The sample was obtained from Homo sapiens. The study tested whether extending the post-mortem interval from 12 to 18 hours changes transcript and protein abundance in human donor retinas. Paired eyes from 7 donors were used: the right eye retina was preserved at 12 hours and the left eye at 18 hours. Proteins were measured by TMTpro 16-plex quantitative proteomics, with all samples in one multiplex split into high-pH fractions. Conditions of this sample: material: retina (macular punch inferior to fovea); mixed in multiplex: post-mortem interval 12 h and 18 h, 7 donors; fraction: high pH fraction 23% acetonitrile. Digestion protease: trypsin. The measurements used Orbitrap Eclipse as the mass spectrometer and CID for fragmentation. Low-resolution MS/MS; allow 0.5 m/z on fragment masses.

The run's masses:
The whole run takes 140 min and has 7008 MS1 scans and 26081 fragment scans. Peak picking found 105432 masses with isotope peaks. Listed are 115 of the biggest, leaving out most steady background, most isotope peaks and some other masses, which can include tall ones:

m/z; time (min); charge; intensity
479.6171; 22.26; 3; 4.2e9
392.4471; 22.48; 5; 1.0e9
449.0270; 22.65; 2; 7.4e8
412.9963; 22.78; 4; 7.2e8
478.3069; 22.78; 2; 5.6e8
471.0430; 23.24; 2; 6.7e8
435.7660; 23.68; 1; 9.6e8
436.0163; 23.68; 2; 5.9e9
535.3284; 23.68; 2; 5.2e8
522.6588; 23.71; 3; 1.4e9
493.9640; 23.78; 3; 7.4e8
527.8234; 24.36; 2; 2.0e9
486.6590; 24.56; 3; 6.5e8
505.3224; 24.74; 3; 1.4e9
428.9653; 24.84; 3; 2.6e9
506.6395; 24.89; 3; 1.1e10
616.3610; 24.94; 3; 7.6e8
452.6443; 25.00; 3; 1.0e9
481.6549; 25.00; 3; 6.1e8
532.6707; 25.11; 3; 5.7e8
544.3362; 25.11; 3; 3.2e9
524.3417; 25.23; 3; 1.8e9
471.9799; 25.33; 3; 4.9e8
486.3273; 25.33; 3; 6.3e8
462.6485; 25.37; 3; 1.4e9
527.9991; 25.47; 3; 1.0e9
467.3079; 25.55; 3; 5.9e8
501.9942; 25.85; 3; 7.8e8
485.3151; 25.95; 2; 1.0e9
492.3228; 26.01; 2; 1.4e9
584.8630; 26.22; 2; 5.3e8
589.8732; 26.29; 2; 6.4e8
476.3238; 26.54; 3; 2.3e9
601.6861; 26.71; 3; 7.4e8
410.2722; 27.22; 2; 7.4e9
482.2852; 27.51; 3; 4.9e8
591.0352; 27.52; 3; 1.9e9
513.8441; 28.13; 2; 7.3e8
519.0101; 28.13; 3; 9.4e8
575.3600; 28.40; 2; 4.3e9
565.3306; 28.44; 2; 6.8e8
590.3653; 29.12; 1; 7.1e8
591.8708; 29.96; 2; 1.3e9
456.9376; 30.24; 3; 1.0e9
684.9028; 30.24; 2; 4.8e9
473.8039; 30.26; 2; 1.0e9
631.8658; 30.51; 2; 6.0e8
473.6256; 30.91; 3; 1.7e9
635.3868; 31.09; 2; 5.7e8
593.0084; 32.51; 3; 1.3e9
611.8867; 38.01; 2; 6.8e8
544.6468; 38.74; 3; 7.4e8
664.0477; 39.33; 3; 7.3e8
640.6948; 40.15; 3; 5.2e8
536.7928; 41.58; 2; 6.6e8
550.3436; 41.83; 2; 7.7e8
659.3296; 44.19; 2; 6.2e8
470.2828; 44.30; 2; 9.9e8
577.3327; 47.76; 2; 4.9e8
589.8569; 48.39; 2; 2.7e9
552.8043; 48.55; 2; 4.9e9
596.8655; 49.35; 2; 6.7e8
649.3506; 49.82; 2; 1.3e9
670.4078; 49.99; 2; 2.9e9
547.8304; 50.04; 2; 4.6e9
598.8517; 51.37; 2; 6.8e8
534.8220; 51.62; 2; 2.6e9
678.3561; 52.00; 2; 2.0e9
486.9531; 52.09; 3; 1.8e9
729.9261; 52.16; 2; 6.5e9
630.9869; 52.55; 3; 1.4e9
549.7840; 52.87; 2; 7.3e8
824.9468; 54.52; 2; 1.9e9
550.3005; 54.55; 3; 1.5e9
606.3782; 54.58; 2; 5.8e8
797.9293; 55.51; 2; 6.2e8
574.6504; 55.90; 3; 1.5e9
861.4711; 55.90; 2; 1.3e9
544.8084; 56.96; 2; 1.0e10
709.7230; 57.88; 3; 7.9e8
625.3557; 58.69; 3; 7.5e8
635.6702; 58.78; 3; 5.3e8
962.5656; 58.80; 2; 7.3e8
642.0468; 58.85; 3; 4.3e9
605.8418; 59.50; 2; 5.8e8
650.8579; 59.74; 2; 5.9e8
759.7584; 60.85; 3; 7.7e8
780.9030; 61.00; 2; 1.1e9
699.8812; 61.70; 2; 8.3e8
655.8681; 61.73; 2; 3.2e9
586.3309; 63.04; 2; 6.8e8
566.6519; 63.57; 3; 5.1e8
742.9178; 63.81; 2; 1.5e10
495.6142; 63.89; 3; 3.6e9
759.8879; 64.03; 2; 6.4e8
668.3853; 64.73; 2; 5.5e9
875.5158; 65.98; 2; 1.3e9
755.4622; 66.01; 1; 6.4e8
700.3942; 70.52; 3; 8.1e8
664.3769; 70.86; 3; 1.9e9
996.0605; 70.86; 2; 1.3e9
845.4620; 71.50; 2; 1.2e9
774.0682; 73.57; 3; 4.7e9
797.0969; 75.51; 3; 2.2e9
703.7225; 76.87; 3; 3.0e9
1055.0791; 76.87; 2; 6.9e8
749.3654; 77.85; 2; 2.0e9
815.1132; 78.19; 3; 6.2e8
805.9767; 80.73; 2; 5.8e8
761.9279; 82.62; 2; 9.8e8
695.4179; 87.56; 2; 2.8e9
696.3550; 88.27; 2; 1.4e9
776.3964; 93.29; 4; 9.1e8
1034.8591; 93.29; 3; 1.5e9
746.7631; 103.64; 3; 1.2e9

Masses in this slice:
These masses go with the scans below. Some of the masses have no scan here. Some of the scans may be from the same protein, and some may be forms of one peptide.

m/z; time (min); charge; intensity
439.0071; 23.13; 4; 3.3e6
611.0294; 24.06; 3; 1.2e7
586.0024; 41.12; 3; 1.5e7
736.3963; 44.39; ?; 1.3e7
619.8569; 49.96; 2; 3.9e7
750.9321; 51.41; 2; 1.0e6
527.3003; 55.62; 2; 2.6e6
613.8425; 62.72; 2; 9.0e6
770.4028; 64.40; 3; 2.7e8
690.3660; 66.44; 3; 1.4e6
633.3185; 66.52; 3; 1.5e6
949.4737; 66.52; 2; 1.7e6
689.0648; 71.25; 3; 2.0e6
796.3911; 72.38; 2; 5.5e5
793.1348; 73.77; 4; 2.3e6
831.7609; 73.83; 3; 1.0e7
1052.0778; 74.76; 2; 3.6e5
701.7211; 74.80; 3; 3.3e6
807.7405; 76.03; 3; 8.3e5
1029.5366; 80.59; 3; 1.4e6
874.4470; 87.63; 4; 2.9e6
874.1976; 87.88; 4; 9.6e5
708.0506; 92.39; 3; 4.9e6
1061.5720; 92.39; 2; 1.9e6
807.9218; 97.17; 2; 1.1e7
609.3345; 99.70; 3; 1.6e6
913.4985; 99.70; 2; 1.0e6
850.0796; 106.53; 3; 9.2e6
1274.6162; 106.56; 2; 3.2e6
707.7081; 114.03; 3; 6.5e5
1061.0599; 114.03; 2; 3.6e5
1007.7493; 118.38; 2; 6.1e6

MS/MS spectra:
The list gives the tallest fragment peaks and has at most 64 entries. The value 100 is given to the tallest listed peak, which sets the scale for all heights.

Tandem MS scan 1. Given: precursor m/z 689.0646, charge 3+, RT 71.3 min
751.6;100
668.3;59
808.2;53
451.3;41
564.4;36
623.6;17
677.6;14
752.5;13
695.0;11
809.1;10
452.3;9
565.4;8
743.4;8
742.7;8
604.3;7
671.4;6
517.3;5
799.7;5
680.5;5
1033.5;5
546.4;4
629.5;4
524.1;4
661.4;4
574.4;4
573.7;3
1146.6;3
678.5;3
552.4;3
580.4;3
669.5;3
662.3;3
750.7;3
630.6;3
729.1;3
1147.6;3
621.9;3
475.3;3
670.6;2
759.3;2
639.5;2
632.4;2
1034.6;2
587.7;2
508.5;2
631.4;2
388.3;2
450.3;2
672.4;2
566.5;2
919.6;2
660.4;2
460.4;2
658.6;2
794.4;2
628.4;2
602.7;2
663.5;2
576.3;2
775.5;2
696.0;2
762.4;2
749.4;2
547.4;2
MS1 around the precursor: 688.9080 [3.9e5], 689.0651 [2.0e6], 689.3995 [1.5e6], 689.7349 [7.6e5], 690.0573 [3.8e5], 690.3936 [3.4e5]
Identified fragments: 451.3 = y1, 564.4 = y2, 677.6 = y3, 475.3 = b2, 775.5 = b5, 1033.5 = b7, 1146.6 = b8, 695.0 = b10++, 751.6 = b11++, 808.2 = b12++, 632.4 = a4, 452.3 = y1 M+1, 565.4 = y2 M+1, 678.5 = y3 M+1, 1034.6 = b7 M+1, 1147.6 = b8 M+1
Proposed sequence: [+304.2071]-AVANDEELNQLLK[+304.2071] [confident]
From: Core histone macro-H2A.1 (MACROH2A1, O75367) (or a close relative)

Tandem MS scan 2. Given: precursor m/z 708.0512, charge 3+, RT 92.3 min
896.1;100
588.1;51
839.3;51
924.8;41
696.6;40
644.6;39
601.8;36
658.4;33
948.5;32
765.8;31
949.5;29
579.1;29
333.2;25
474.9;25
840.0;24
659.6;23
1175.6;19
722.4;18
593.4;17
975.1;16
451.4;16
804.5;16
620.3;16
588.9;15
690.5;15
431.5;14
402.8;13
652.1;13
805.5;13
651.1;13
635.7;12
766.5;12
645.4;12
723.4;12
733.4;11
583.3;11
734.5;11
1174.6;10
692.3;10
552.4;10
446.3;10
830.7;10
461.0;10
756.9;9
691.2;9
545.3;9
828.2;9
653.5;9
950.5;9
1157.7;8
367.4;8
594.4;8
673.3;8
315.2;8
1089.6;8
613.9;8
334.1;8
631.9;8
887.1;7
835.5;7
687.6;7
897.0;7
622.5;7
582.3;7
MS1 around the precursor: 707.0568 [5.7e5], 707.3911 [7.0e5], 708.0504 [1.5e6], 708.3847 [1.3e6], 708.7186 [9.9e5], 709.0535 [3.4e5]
Identified fragments: 333.2 = y3, 446.3 = y4, 593.4 = y5, 722.4 = y6, 835.5 = y7, 620.3 = b3, 733.4 = b4, 804.5 = b5, 644.6 = b10++, 765.8 = b12++, 839.3 = b13++, 315.2 = y3-H2O, 1157.7 = y10-NH3, 622.5 = y11-H2O++, 474.9 = y8++ or b7++, 579.1 = b9-H2O++ or y10-H2O++, 588.1 = y10++ or b9++, 948.5 = y8 or b7, 1174.6 = y10 or b9, 594.4 = y5 M+1
Proposed sequence: [+304.2071]-DAELAGSPELLEFLGTR [confident]
From: HCLS1-binding protein 3 (HS1BP3, Q53T59)

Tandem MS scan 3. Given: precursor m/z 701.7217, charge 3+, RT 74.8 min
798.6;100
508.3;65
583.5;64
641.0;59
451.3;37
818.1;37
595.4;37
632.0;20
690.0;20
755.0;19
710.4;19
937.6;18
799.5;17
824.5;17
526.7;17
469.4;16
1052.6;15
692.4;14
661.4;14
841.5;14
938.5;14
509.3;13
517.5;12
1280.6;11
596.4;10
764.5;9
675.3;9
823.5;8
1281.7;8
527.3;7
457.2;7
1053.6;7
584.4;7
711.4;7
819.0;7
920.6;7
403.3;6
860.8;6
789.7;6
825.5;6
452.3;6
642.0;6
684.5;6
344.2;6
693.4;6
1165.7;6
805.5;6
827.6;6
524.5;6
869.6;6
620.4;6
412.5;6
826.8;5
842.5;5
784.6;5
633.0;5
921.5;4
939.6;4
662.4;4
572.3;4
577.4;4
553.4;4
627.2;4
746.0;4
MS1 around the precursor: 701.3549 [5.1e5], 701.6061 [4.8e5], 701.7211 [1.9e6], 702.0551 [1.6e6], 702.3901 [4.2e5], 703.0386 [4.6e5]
Identified fragments: 451.3 = y1, 508.3 = y2, 595.4 = y3, 710.4 = y4, 823.5 = y5, 661.4 = b3, 824.5 = b4, 937.6 = b5, 469.4 = b5++, 1052.6 = b6, 1165.7 = b7, 583.5 = b7++, 1280.6 = b8, 641.0 = b8++, 755.0 = b10++, 798.6 = b11++, 577.4 = y3-H2O, 692.4 = y4-H2O, 805.5 = y5-H2O, 517.5 = y7-H2O++, 746.0 = b10-H2O++, 818.1 = b12-H2O++, 526.7 = b6++ or y7++, 452.3 = y1 M+1, 509.3 = y2 M+1, 596.4 = y3 M+1, 662.4 = b3 M+1, 711.4 = y4 M+1, 825.5 = b4 M+1, 1053.6 = b6 M+1, 1281.7 = b8 M+1
Proposed sequence: [+304.2071]-QVEYLDLDLDSGK[+304.2071] [confident]
From: GRB2-associated-binding protein 1 (GAB1, Q13480)

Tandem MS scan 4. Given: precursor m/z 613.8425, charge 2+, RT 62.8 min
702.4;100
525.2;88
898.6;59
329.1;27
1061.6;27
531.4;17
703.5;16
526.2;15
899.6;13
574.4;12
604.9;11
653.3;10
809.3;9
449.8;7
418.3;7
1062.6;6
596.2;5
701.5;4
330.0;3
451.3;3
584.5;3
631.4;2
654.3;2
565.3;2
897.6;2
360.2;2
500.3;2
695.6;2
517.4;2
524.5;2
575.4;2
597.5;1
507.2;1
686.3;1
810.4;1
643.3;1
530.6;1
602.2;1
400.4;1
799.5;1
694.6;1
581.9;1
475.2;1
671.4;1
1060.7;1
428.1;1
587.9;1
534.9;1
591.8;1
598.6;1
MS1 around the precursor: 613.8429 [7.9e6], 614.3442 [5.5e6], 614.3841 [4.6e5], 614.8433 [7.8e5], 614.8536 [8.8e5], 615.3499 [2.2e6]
Identified fragments: 329.1 = y2, 525.2 = y4, 596.2 = y5, 653.3 = y6, 809.3 = y8, 418.3 = b1, 574.4 = b3, 631.4 = b4, 702.4 = b5, 898.6 = b7, 1061.6 = b8, 604.9 = precursor-H2O++, 526.2 = y4 M+1, 575.4 = b3 M+1, 654.3 = y6 M+1, 703.5 = b5 M+1, 810.4 = y8 M+1, 899.6 = b7 M+1, 1062.6 = b8 M+1
Proposed sequence: [+304.2071]-IGVGAPVYM[+15.9949] [confident]
From: Core histone macro-H2A.1 (MACROH2A1, O75367)

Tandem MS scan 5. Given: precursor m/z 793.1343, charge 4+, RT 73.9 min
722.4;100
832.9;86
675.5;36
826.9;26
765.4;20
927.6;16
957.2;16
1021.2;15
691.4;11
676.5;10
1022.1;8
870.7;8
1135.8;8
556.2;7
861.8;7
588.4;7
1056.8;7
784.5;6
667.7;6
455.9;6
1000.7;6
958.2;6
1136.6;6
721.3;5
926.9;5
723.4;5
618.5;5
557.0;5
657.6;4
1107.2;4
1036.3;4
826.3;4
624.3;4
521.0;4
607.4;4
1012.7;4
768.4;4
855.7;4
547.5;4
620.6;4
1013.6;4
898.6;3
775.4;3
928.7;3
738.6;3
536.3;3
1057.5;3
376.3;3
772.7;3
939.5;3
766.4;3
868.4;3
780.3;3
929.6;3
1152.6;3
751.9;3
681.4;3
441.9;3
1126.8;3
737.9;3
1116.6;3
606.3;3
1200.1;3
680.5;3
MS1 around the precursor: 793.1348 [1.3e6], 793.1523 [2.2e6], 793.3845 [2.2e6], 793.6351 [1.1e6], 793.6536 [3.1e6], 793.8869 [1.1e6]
Identified fragments: 606.3 = y5, 721.3 = y6, 868.4 = y7, 939.5 = y8, 870.7 = b15++, 832.9 = b14-H2O++, 376.3 = a1
Proposed sequence: [+304.2071]-VHAAVQPGSLDSESGIFAC[+57.0215]AFDQSESR [fairly confident]
From: Pleiotropic regulator 1 (PLRG1, O43660)

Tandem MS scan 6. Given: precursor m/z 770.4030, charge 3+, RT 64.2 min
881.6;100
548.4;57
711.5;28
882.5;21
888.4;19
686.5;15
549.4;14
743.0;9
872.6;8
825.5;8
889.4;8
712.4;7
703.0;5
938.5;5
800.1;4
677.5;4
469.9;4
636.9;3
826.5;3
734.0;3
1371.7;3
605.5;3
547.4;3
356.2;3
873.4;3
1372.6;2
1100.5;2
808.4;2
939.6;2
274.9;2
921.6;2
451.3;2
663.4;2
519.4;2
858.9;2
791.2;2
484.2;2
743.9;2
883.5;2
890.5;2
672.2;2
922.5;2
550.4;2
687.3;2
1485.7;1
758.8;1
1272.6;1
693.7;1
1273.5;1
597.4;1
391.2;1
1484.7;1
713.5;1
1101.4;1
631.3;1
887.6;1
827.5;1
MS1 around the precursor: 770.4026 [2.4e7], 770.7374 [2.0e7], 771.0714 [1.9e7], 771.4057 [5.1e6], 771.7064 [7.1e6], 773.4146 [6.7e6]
Identified fragments: no ion series assigned
Proposed sequence: no reliable match

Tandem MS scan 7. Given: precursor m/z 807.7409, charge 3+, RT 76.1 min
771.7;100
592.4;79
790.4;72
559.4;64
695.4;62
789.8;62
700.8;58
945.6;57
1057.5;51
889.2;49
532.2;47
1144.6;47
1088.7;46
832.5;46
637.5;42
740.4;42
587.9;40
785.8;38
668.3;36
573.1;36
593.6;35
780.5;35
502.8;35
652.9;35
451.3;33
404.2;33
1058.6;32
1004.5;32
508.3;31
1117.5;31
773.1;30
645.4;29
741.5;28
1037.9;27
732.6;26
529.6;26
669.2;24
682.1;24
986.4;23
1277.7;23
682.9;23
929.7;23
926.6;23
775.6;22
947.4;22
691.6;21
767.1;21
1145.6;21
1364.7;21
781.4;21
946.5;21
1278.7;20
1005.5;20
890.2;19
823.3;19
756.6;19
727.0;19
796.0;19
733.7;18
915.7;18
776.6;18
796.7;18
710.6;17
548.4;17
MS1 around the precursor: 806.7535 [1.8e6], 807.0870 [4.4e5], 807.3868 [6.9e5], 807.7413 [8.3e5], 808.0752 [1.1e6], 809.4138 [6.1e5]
Identified fragments: 404.2 = y4, 532.2 = y5, 645.4 = y6, 1057.5 = y10, 529.6 = y10++, 1144.6 = y11, 573.1 = y11++, 652.9 = y12++, 767.1 = y14++, 915.7 = y17++, 592.4 = b3, 1004.5 = b7, 1117.5 = b8, 1277.7 = b9, 1364.7 = b10, 832.5 = b13++, 889.2 = b14++, 945.6 = b15++, 1037.9 = b17++, 1088.7 = b18++, 986.4 = b7-H2O, 823.3 = b13-H2O++, 1005.5 = b7 M+1, 1058.6 = y10 M+1, 1145.6 = y11 M+1, 1278.7 = b9 M+1
Proposed sequence: [+304.2071]-MGVPEADLC[+57.0215]SPSDLLQGTAR [fairly confident]
From: Leucine-rich repeat and calponin homology domain-containing protein 4 (LRCH4, O75427)

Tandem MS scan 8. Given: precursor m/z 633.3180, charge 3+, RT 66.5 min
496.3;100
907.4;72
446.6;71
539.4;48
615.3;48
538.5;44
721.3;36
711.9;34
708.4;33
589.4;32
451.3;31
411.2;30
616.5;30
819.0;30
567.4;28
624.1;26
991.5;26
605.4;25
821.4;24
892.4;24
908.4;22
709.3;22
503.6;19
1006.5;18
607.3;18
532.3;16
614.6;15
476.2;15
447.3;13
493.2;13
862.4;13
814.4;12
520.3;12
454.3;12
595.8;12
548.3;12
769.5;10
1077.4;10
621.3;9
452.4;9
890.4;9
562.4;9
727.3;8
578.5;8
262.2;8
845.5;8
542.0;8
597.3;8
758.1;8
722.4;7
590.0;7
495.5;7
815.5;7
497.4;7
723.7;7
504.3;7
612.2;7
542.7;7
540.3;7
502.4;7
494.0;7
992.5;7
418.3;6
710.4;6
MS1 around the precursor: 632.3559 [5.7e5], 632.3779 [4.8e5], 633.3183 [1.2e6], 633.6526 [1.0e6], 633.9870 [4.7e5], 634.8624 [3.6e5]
Identified fragments: 262.2 = y2, 476.2 = y4, 607.3 = y5, 721.3 = y6, 907.4 = y7, 454.3 = y7++, 1006.5 = y8, 503.6 = y8++, 1077.4 = y9, 539.4 = y9++, 595.8 = y10++, 708.4 = b5, 821.4 = b6, 892.4 = b7, 446.6 = b7++, 991.5 = b8, 496.3 = b8++, 589.4 = b9++, 711.9 = b11++, 769.5 = b12++, 819.0 = b13++, 862.4 = b14++, 890.4 = y7-NH3, 615.3 = y11-H2O++, 451.3 = a2, 722.4 = y6 M+1, 908.4 = y7 M+1, 992.5 = b8 M+1
Proposed sequence: [+304.2071]-SSDGGIAVWNMDVSR [confident]
From: WD repeat and FYVE domain-containing protein 1 (WDFY1, Q8IWB7)

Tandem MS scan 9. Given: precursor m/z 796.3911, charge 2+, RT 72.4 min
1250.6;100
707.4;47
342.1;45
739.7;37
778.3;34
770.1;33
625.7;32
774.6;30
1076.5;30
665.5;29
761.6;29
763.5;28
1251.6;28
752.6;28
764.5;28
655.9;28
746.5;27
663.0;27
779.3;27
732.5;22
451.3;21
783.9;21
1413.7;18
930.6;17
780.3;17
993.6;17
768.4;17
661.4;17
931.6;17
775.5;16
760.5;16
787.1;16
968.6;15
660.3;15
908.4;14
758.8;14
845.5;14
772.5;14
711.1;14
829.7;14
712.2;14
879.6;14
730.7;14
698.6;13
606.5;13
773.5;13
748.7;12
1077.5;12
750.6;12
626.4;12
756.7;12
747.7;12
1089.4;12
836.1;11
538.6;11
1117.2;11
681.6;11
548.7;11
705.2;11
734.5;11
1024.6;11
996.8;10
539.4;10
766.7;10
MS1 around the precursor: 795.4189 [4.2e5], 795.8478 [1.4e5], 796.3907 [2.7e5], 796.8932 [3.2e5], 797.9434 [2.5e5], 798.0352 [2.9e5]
Identified fragments: 342.1 = y2, 732.5 = b4, 993.6 = b6, 1250.6 = b9, 1413.7 = b10, 1251.6 = b9 M+1
Proposed sequence: [+304.2071]-QLGENFSGIYC[+57.0215] [leaning]
From: Acylamino-acid-releasing enzyme (APEH, P13798), if the peptide is right

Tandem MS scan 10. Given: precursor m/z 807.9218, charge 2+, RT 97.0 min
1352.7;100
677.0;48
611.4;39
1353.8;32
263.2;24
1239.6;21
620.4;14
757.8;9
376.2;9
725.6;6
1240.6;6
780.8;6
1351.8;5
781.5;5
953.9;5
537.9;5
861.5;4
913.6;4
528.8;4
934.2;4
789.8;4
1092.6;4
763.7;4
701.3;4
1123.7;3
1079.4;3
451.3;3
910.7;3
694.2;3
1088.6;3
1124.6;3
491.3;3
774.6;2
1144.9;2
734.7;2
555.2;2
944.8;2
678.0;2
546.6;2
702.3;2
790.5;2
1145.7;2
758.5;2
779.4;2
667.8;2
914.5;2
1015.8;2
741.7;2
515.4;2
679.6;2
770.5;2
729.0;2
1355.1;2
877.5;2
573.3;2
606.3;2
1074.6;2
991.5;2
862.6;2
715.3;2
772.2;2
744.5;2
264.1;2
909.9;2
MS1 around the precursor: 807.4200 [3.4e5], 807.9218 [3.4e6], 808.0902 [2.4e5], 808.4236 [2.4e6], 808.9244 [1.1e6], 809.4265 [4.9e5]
Identified fragments: no ion series assigned
Proposed sequence: none found

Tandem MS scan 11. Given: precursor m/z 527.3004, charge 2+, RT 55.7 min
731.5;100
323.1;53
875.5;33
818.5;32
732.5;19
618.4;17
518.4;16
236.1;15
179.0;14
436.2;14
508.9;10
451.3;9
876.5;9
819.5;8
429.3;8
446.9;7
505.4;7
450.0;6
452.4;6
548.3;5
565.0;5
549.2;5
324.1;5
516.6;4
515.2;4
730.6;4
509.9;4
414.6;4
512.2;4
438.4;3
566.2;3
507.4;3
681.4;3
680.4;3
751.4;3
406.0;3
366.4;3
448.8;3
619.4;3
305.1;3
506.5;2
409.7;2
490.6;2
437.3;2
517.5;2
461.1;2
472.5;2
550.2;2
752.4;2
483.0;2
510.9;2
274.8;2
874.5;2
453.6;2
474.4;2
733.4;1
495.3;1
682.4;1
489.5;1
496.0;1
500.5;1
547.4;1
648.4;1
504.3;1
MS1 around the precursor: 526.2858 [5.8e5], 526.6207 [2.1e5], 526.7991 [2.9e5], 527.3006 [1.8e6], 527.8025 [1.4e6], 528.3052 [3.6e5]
Identified fragments: 179.0 = y1, 236.1 = y2, 323.1 = y3, 436.2 = y4, 505.4 = b2, 618.4 = b3, 731.5 = b4, 818.5 = b5, 875.5 = b6, 305.1 = y3-H2O, 518.4 = precursor-H2O++, 437.3 = y4 M+1, 506.5 = b2 M+1, 619.4 = b3 M+1, 732.5 = b4 M+1, 819.5 = b5 M+1, 876.5 = b6 M+1
Proposed sequence: [+304.2071]-TVLISGC[+57.0215] [confident]
From: Retinol dehydrogenase 8 (RDH8, Q9NYR8)

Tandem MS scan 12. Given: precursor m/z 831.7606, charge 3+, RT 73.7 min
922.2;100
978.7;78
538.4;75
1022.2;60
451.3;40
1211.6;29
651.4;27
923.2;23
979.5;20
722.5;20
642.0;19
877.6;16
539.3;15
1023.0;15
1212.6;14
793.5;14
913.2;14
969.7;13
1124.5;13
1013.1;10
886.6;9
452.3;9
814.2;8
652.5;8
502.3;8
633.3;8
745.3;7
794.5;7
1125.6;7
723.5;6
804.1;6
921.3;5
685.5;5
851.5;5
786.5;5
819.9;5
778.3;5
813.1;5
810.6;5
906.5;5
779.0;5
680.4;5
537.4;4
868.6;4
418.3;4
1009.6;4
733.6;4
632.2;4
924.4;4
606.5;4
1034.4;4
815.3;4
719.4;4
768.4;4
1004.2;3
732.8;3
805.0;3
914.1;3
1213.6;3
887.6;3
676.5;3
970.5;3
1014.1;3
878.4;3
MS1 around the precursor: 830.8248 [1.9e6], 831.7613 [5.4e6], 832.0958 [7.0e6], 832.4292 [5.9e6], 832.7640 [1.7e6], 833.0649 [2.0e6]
Identified fragments: 451.3 = y1, 538.4 = y2, 651.4 = y3, 722.5 = y4, 851.5 = y5, 642.0 = y9++, 685.5 = y10++, 786.5 = y12++, 418.3 = b1, 680.4 = b3, 793.5 = b4, 1009.6 = b6, 1124.5 = b7, 1211.6 = b8, 606.5 = b8++, 886.6 = b13++, 922.2 = b14++, 978.7 = b15++, 1022.2 = b16++, 877.6 = b13-H2O++, 913.2 = b14-H2O++, 969.7 = b15-H2O++, 1013.1 = b16-H2O++, 452.3 = y1 M+1, 539.3 = y2 M+1, 652.5 = y3 M+1, 723.5 = y4 M+1, 794.5 = b4 M+1, 1125.6 = b7 M+1, 1212.6 = b8 M+1
Proposed sequence: [+304.2071]-LDFIESDSPC[+57.0215]SSEALSK[+304.2071] [confident]
From: Eukaryotic translation initiation factor 4 gamma 3 (EIF4G3, O43432)

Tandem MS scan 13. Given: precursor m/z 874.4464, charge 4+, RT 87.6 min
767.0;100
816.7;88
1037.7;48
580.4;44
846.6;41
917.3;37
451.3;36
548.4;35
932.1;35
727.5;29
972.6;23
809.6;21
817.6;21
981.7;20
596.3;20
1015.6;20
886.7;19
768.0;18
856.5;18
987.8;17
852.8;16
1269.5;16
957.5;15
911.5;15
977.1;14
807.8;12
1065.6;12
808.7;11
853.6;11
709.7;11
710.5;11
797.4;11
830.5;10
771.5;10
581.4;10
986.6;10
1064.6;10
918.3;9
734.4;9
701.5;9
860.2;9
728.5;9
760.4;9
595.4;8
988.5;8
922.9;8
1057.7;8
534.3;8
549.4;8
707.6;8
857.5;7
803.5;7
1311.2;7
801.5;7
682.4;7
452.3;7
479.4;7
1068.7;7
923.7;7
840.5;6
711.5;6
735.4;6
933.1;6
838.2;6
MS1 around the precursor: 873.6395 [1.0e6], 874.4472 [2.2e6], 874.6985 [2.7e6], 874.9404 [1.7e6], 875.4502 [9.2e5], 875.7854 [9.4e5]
Identified fragments: 451.3 = y1, 580.4 = y2, 727.5 = y3, 856.5 = y4, 957.5 = y5, 479.4 = y5++, 707.6 = y9++, 771.5 = y10++, 932.1 = y13++, 981.7 = y14++, 1037.7 = y15++, 534.3 = b2, 760.4 = b4, 986.6 = b6, 1057.7 = b7, 767.0 = b11++, 816.7 = b12++, 860.2 = b13++, 977.1 = b15++, 886.7 = b14-H2O++, 452.3 = y1 M+1, 581.4 = y2 M+1, 728.5 = y3 M+1, 857.5 = y4 M+1
Proposed sequence: [+304.2071]-NDPEILAM[+15.9949]TNLVSAYQNNDITEFEK[+304.2071] with an M+1 precursor [fairly confident]
From: COP9 signalosome complex subunit 2 (COPS2, P61201)

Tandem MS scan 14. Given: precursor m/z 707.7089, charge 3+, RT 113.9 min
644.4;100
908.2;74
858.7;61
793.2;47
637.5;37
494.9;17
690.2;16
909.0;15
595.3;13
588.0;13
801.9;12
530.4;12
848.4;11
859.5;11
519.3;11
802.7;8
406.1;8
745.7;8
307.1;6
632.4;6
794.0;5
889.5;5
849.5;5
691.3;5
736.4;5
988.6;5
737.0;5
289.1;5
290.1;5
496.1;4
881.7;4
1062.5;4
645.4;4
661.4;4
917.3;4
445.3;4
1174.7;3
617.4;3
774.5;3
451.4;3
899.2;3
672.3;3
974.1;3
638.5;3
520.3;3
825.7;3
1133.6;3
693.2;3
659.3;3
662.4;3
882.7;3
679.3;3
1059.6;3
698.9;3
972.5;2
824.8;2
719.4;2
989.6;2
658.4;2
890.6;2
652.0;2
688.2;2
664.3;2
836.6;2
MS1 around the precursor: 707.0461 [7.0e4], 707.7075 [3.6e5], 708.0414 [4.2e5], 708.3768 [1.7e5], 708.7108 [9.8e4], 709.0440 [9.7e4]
Identified fragments: 307.1 = y2, 406.1 = y3, 519.3 = y4, 632.4 = y5, 719.4 = y6, 848.4 = y7, 1062.5 = y9, 1133.6 = y10, 661.4 = b3, 774.5 = b4, 889.5 = b5, 988.6 = b6, 494.9 = b6++, 1059.6 = b7, 1174.7 = b8, 588.0 = b8++, 637.5 = b9++, 801.9 = b12++, 858.7 = b13++, 908.2 = b14++, 289.1 = y2-H2O, 644.4 = b3-NH3, 793.2 = b12-H2O++, 530.4 = b7++ or b2-NH3, 520.3 = y4 M+1, 645.4 = b3-NH3 M+1, 890.6 = b5 M+1, 989.6 = b6 M+1
Proposed sequence: [+304.2071]-ELNIDVADVESLLVQC[+57.0215] [confident]
From: COP9 signalosome complex subunit 2 (COPS2, P61201)

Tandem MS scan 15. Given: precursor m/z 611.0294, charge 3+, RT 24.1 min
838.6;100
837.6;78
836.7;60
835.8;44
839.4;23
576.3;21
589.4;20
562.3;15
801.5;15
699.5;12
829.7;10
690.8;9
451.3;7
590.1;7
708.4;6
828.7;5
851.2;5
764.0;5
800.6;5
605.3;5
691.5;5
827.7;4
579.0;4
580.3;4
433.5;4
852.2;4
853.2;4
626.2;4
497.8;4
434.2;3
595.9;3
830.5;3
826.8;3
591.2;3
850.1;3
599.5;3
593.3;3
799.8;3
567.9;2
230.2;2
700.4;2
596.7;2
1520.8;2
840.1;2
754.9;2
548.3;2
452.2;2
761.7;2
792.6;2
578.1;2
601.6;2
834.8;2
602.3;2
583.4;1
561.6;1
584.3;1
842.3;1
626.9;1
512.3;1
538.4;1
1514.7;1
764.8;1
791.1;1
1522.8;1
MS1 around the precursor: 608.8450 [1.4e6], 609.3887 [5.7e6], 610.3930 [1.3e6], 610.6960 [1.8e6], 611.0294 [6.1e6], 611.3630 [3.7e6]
Identified fragments: 451.3 = y1, 708.4 = y3, 837.6 = y4, 699.5 = y6++, 497.8 = b3++, 838.6 = a2, 562.3 = b4++ or y2-H2O, 690.8 = b6++ or y6-H2O++, 605.3 = precursor-H2O+++, 452.2 = y1 M+1
Proposed sequence: [+304.2071]-EK[+304.2071]QEQEK[+304.2071] [fairly confident]
From: MAP7 domain-containing protein 2 (MAP7D2, Q96T17)

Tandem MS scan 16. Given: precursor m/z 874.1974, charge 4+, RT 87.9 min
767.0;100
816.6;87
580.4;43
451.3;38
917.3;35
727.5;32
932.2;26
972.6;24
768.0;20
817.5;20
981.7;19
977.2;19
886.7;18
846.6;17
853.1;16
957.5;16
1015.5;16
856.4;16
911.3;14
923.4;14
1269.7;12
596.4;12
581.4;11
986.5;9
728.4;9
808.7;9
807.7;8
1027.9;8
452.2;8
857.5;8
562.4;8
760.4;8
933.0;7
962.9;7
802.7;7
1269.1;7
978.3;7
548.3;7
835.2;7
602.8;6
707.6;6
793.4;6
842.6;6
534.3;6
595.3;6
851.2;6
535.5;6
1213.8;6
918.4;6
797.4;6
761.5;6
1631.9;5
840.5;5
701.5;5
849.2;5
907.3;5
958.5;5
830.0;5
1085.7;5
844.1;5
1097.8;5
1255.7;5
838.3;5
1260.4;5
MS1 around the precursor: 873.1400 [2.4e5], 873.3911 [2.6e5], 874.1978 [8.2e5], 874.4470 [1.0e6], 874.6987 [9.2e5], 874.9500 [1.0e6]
Identified fragments: 451.3 = y1, 580.4 = y2, 727.5 = y3, 957.5 = y5, 707.6 = y9++, 853.1 = y11++, 932.2 = y13++, 981.7 = y14++, 534.3 = b2, 760.4 = b4, 986.5 = b6, 767.0 = b11++, 1631.9 = b12, 816.6 = b12++, 977.2 = b15++, 1269.1 = b20++, 562.4 = y2-H2O, 972.6 = y14-H2O++, 807.7 = b12-H2O++, 886.7 = b14-H2O++, 856.4 = y4 or b5-NH3, 452.2 = y1 M+1, 581.4 = y2 M+1, 728.4 = y3 M+1, 958.5 = y5 M+1
Proposed sequence: [+304.2071]-NDPEILAM[+15.9949]TNLVSAYQNNDITEFEK[+304.2071] [confident]
From: COP9 signalosome complex subunit 2 (COPS2, P61201)

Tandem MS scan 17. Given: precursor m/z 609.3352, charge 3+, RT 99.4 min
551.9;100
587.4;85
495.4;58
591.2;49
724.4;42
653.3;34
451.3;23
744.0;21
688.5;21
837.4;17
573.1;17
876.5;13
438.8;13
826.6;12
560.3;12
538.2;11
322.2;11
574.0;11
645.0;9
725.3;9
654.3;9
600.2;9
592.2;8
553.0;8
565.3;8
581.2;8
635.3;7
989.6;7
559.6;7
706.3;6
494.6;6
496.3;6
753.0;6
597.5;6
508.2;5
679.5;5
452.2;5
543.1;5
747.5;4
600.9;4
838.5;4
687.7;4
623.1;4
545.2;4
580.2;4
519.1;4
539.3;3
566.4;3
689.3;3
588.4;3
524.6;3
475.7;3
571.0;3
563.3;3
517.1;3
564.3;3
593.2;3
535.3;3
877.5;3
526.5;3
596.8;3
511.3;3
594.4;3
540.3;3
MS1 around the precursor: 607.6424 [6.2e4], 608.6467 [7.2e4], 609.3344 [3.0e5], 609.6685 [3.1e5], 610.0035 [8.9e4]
Identified fragments: 322.2 = y2, 451.3 = y3, 538.2 = y4, 653.3 = y5, 724.4 = y6, 837.4 = y7, 747.5 = b4, 876.5 = b5, 438.8 = b5++, 989.6 = b6, 495.4 = b6++, 551.9 = b7++, 587.4 = b8++, 645.0 = b9++, 688.5 = b10++, 826.6 = b12++, 635.3 = y5-H2O, 744.0 = b11-H2O++, 452.2 = y3 M+1, 539.3 = y4 M+1, 725.3 = y6 M+1, 838.5 = y7 M+1, 877.5 = b5 M+1
Proposed sequence: [+304.2071]-TIVEELLADSEFR [confident]
From: Deoxynucleotidyltransferase terminal-interacting protein 2 (DNTTIP2, Q5QJE6)

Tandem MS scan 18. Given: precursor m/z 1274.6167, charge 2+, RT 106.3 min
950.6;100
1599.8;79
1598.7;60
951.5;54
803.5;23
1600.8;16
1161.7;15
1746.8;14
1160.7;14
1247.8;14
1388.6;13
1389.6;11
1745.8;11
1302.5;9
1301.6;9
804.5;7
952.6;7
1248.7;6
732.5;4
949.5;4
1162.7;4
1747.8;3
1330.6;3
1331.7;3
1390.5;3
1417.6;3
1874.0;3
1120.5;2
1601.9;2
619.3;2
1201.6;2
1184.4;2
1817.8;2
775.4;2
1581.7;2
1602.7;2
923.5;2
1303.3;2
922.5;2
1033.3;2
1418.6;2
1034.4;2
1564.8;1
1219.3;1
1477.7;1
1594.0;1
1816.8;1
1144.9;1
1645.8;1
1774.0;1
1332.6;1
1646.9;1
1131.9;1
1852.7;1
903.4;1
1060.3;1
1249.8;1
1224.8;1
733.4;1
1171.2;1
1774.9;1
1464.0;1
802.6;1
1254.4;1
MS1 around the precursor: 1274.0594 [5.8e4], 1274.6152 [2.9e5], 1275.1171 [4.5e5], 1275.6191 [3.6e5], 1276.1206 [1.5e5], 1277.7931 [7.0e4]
Identified fragments: 903.4 = y7, 1301.6 = y10, 1388.6 = y11, 1598.7 = y13, 1745.8 = y14, 732.5 = b4, 803.5 = b5, 950.6 = b6, 1160.7 = b8, 1247.8 = b9, 1645.8 = b12, 1774.0 = b13, 733.4 = b4 M+1, 804.5 = b5 M+1, 951.5 = b6 M+1, 1248.7 = b9 M+1, 1389.6 = y11 M+1, 1646.9 = b12 M+1, 1746.8 = y14 M+1, 1774.9 = b13 M+1
Proposed sequence: [+304.2071]-GQELAFPLSPDWQVDYESY [fairly confident]
From: Elongation factor 1-gamma (EEF1G, P26641)

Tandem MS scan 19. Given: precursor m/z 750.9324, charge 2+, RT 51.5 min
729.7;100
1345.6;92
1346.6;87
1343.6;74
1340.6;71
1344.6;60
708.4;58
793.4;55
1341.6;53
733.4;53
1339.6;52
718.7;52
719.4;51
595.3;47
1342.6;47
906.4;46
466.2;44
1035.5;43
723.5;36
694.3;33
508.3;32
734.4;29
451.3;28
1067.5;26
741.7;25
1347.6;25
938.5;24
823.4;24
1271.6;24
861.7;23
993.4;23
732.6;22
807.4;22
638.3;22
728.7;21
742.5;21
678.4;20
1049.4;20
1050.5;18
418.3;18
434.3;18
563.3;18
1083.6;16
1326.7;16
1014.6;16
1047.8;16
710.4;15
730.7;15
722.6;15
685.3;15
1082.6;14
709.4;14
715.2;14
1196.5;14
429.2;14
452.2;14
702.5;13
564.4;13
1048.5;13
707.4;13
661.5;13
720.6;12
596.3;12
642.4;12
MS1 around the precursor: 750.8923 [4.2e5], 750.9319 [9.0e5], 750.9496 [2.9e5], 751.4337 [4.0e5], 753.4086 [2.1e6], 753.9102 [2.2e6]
Identified fragments: 451.3 = y1, 508.3 = y2, 595.3 = y3, 708.4 = y4, 807.4 = y5, 938.5 = y6, 1067.5 = y7, 563.3 = b2, 694.3 = b3, 793.4 = b4, 906.4 = b5, 993.4 = b6, 434.3 = b1 or y1-NH3, 741.7 = precursor-H2O++, 596.3 = y3 M+1, 709.4 = y4 M+1
Proposed sequence: [+304.2071]-EEMVLSGK[+304.2071] [confident]
From: Actin-related protein 6 (ACTR6, Q9GZN1)

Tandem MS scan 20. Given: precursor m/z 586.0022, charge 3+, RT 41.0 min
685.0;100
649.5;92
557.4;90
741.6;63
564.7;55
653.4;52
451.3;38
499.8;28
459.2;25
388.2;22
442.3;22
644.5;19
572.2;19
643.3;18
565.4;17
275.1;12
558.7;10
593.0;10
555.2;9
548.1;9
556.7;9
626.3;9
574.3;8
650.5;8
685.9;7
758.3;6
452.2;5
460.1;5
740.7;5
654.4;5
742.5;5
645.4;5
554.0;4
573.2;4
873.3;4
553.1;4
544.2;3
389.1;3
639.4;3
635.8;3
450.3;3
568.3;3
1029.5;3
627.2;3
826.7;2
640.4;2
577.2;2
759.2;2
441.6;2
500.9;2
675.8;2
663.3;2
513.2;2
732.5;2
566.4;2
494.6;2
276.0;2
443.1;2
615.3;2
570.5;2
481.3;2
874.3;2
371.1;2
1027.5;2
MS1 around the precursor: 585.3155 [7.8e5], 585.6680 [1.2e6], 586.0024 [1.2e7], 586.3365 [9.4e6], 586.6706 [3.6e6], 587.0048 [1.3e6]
Identified fragments: 451.3 = y1, 442.3 = y2++, 499.8 = y3++, 557.4 = y4++, 593.0 = y5++, 649.5 = y6++, 685.0 = y7++, 741.6 = y8++, 548.1 = y9+++, 275.1 = b2, 388.2 = b3, 459.2 = b4, 572.2 = b5, 643.3 = b6, 758.3 = b7, 873.3 = b8, 653.4 = b9++, 555.2 = b5-NH3, 626.3 = b6-NH3, 644.5 = b9-H2O++, 389.1 = b3 M+1, 452.2 = y1 M+1, 460.1 = b4 M+1, 573.2 = b5 M+1, 627.2 = b6-NH3 M+1, 759.2 = b7 M+1, 874.3 = b8 M+1
Proposed sequence: NC[+57.0215]LALADDK[+304.2071]K[+304.2071] [confident]
From: Core histone macro-H2A.1 (MACROH2A1, O75367)

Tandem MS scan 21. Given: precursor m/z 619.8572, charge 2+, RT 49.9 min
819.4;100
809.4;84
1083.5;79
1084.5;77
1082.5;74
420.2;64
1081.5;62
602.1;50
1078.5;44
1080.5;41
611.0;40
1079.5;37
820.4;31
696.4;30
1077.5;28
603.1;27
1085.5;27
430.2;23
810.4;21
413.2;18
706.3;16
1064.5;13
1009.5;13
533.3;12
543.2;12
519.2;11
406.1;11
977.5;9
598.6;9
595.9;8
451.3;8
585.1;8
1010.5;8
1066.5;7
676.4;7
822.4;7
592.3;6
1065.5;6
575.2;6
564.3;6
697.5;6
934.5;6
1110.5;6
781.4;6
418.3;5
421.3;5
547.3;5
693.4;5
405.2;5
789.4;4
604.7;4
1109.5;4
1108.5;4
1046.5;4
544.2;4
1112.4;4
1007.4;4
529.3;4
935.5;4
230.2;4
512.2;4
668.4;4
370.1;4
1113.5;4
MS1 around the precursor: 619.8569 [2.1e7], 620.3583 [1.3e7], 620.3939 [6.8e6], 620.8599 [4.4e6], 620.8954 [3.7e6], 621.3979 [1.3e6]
Identified fragments: 430.2 = y4, 543.2 = y5, 706.3 = y6, 819.4 = y7, 420.2 = b1, 533.3 = b2, 696.4 = b3, 809.4 = b4, 977.5 = b6, 1064.5 = b7, 413.2 = y4-NH3, 1046.5 = b7-H2O, 668.4 = a3, 611.0 = precursor-H2O++, 421.3 = b1 M+1, 544.2 = y5 M+1, 697.5 = b3 M+1, 810.4 = b4 M+1, 820.4 = y7 M+1, 1065.5 = b7 M+1
Proposed sequence: [+304.2071]-DLYLPASR [confident]
From: Retinol dehydrogenase 8 (RDH8, Q9NYR8)

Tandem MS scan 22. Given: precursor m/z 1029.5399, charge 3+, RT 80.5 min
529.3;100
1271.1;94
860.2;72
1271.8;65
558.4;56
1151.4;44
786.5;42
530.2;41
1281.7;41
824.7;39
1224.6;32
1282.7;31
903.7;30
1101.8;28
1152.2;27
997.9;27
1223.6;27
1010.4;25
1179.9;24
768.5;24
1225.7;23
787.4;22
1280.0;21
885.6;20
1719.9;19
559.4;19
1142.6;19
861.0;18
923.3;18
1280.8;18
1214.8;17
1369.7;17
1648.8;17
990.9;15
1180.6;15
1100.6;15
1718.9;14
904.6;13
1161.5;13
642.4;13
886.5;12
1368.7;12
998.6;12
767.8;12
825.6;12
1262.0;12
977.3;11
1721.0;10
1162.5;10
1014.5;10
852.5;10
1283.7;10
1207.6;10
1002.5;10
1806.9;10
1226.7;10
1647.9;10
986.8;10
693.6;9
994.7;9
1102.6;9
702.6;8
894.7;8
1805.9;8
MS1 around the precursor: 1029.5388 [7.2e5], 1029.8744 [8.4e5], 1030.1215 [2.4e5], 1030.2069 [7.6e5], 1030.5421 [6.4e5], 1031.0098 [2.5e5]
Identified fragments: 529.3 = y5, 642.4 = y6, 786.5 = y8, 885.6 = y9, 1014.5 = y10, 1224.6 = y12, 1281.7 = y13, 1368.7 = y14, 558.4 = b3, 1100.6 = b9, 1647.9 = b14, 824.7 = b14++, 1718.9 = b15, 860.2 = b15++, 1805.9 = b16, 903.7 = b16++, 1101.8 = b20++, 1151.4 = b21++, 1179.9 = b22++, 1280.0 = b24++, 894.7 = b16-H2O++, 1207.6 = y25-H2O++ or y12-NH3, 530.2 = y5 M+1, 559.4 = b3 M+1, 787.4 = y8 M+1, 886.5 = y9 M+1, 1225.7 = y12 M+1, 1282.7 = y13 M+1, 1806.9 = b16 M+1
Proposed sequence: [+304.2071]-GPVPSTSGISSEMLASGPIEVGSLPAGER [fairly confident]
From: Ubiquitin carboxyl-terminal hydrolase 19 (USP19, O94966)

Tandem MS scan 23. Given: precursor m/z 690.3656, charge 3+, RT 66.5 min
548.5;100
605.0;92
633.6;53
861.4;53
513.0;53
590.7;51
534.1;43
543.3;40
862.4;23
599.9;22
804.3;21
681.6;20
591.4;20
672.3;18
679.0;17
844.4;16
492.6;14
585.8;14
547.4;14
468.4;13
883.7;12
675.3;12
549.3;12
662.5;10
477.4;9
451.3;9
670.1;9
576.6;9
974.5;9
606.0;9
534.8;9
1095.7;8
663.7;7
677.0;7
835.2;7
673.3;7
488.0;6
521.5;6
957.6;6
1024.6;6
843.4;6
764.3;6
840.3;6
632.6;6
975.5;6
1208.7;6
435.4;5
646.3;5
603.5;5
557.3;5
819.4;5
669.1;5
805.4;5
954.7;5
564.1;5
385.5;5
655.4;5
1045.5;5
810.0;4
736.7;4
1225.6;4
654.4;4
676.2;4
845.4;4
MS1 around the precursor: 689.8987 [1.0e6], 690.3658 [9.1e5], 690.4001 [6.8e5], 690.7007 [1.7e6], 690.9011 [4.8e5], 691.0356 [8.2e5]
Identified fragments: 547.4 = y4, 675.3 = y5, 804.3 = y6, 861.4 = y7, 974.5 = y8, 488.0 = y8++, 1045.5 = y9, 477.4 = b6++, 1024.6 = b7, 513.0 = b7++, 1095.7 = b8, 548.5 = b8++, 1208.7 = b9, 605.0 = b9++, 633.6 = b10++, 883.7 = b14++, 843.4 = y7-H2O, 844.4 = y7-NH3, 810.0 = b13-H2O++, 654.4 = a3, 676.2 = y5 M+1, 805.4 = y6 M+1, 845.4 = y7-NH3 M+1, 862.4 = y7 M+1, 975.5 = y8 M+1
Proposed sequence: [+304.2071]-LTYGTIAAIGEQNEER [fairly confident]
From: Endothelin-converting enzyme-like 1 (ECEL1, O95672)

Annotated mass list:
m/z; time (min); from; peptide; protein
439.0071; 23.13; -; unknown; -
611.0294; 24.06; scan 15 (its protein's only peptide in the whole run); [+304.2071]-EK[+304.2071]QEQEK[+304.2071]; MAP7D2 (rests on one peptide)
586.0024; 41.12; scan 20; NC[+57.0215]LALADDK[+304.2071]K[+304.2071]; MACROH2A1
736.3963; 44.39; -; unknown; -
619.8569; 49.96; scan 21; [+304.2071]-DLYLPASR; RDH8
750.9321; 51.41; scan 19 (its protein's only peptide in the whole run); [+304.2071]-EEMVLSGK[+304.2071]; ACTR6 (rests on one peptide)
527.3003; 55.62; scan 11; [+304.2071]-TVLISGC[+57.0215]; RDH8
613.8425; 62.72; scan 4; [+304.2071]-IGVGAPVYM[+15.9949]; MACROH2A1
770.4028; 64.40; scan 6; unknown; -
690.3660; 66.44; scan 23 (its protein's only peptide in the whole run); [+304.2071]-LTYGTIAAIGEQNEER; ECEL1 (rests on one peptide)
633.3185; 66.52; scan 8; [+304.2071]-SSDGGIAVWNMDVSR; WDFY1
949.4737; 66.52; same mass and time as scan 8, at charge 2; [+304.2071]-SSDGGIAVWNMDVSR; WDFY1
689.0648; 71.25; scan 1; [+304.2071]-AVANDEELNQLLK[+304.2071]; MACROH2A1 (or a close relative)
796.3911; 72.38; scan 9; [+304.2071]-QLGENFSGIYC[+57.0215] (uncertain); APEH, if the peptide is right
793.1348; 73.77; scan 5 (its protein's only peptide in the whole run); [+304.2071]-VHAAVQPGSLDSESGIFAC[+57.0215]AFDQSESR; PLRG1 (rests on one peptide)
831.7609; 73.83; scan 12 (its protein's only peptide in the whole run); [+304.2071]-LDFIESDSPC[+57.0215]SSEALSK[+304.2071]; EIF4G3 (rests on one peptide)
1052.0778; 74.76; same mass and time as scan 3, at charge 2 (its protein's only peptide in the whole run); [+304.2071]-QVEYLDLDLDSGK[+304.2071]; GAB1 (rests on one peptide)
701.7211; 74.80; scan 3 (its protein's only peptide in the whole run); [+304.2071]-QVEYLDLDLDSGK[+304.2071]; GAB1 (rests on one peptide)
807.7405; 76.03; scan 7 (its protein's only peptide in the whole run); [+304.2071]-MGVPEADLC[+57.0215]SPSDLLQGTAR; LRCH4 (rests on one peptide)
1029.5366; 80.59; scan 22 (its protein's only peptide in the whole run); [+304.2071]-GPVPSTSGISSEMLASGPIEVGSLPAGER; USP19 (rests on one peptide)
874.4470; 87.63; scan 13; [+304.2071]-NDPEILAM[+15.9949]TNLVSAYQNNDITEFEK[+304.2071] with an M+1 precursor; COPS2
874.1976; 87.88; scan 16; [+304.2071]-NDPEILAM[+15.9949]TNLVSAYQNNDITEFEK[+304.2071]; COPS2
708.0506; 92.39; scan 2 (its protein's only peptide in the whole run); [+304.2071]-DAELAGSPELLEFLGTR; HS1BP3 (rests on one peptide)
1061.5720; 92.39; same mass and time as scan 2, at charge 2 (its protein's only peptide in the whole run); [+304.2071]-DAELAGSPELLEFLGTR; HS1BP3 (rests on one peptide)
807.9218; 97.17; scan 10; unknown; -
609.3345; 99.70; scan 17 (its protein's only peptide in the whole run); [+304.2071]-TIVEELLADSEFR; DNTTIP2 (rests on one peptide)
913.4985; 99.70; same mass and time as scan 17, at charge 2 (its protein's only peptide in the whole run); [+304.2071]-TIVEELLADSEFR; DNTTIP2 (rests on one peptide)
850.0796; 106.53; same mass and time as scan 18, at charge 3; [+304.2071]-GQELAFPLSPDWQVDYESY; EEF1G
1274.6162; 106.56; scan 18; [+304.2071]-GQELAFPLSPDWQVDYESY; EEF1G
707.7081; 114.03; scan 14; [+304.2071]-ELNIDVADVESLLVQC[+57.0215]; COPS2
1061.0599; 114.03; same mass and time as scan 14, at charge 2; [+304.2071]-ELNIDVADVESLLVQC[+57.0215]; COPS2
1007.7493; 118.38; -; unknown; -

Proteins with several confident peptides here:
- Scans 1, 4 and 20: 3 peptides of Core histone macro-H2A.1 (MACROH2A1, O75367). These scans cover residues 41-49, 84-96 and 293-302 of its 369 residues. 1 of the peptides could also come from a close relative.
- Scans 11 and 21: 2 peptides of Retinol dehydrogenase 8 (RDH8, Q9NYR8). These scans cover residues 7-13 and 218-225 of its 311 residues.
- Scans 13, 14 and 16: 2 peptides of COP9 signalosome complex subunit 2 (COPS2, P61201). These scans cover residues 304-328 and 377-392 of its 443 residues.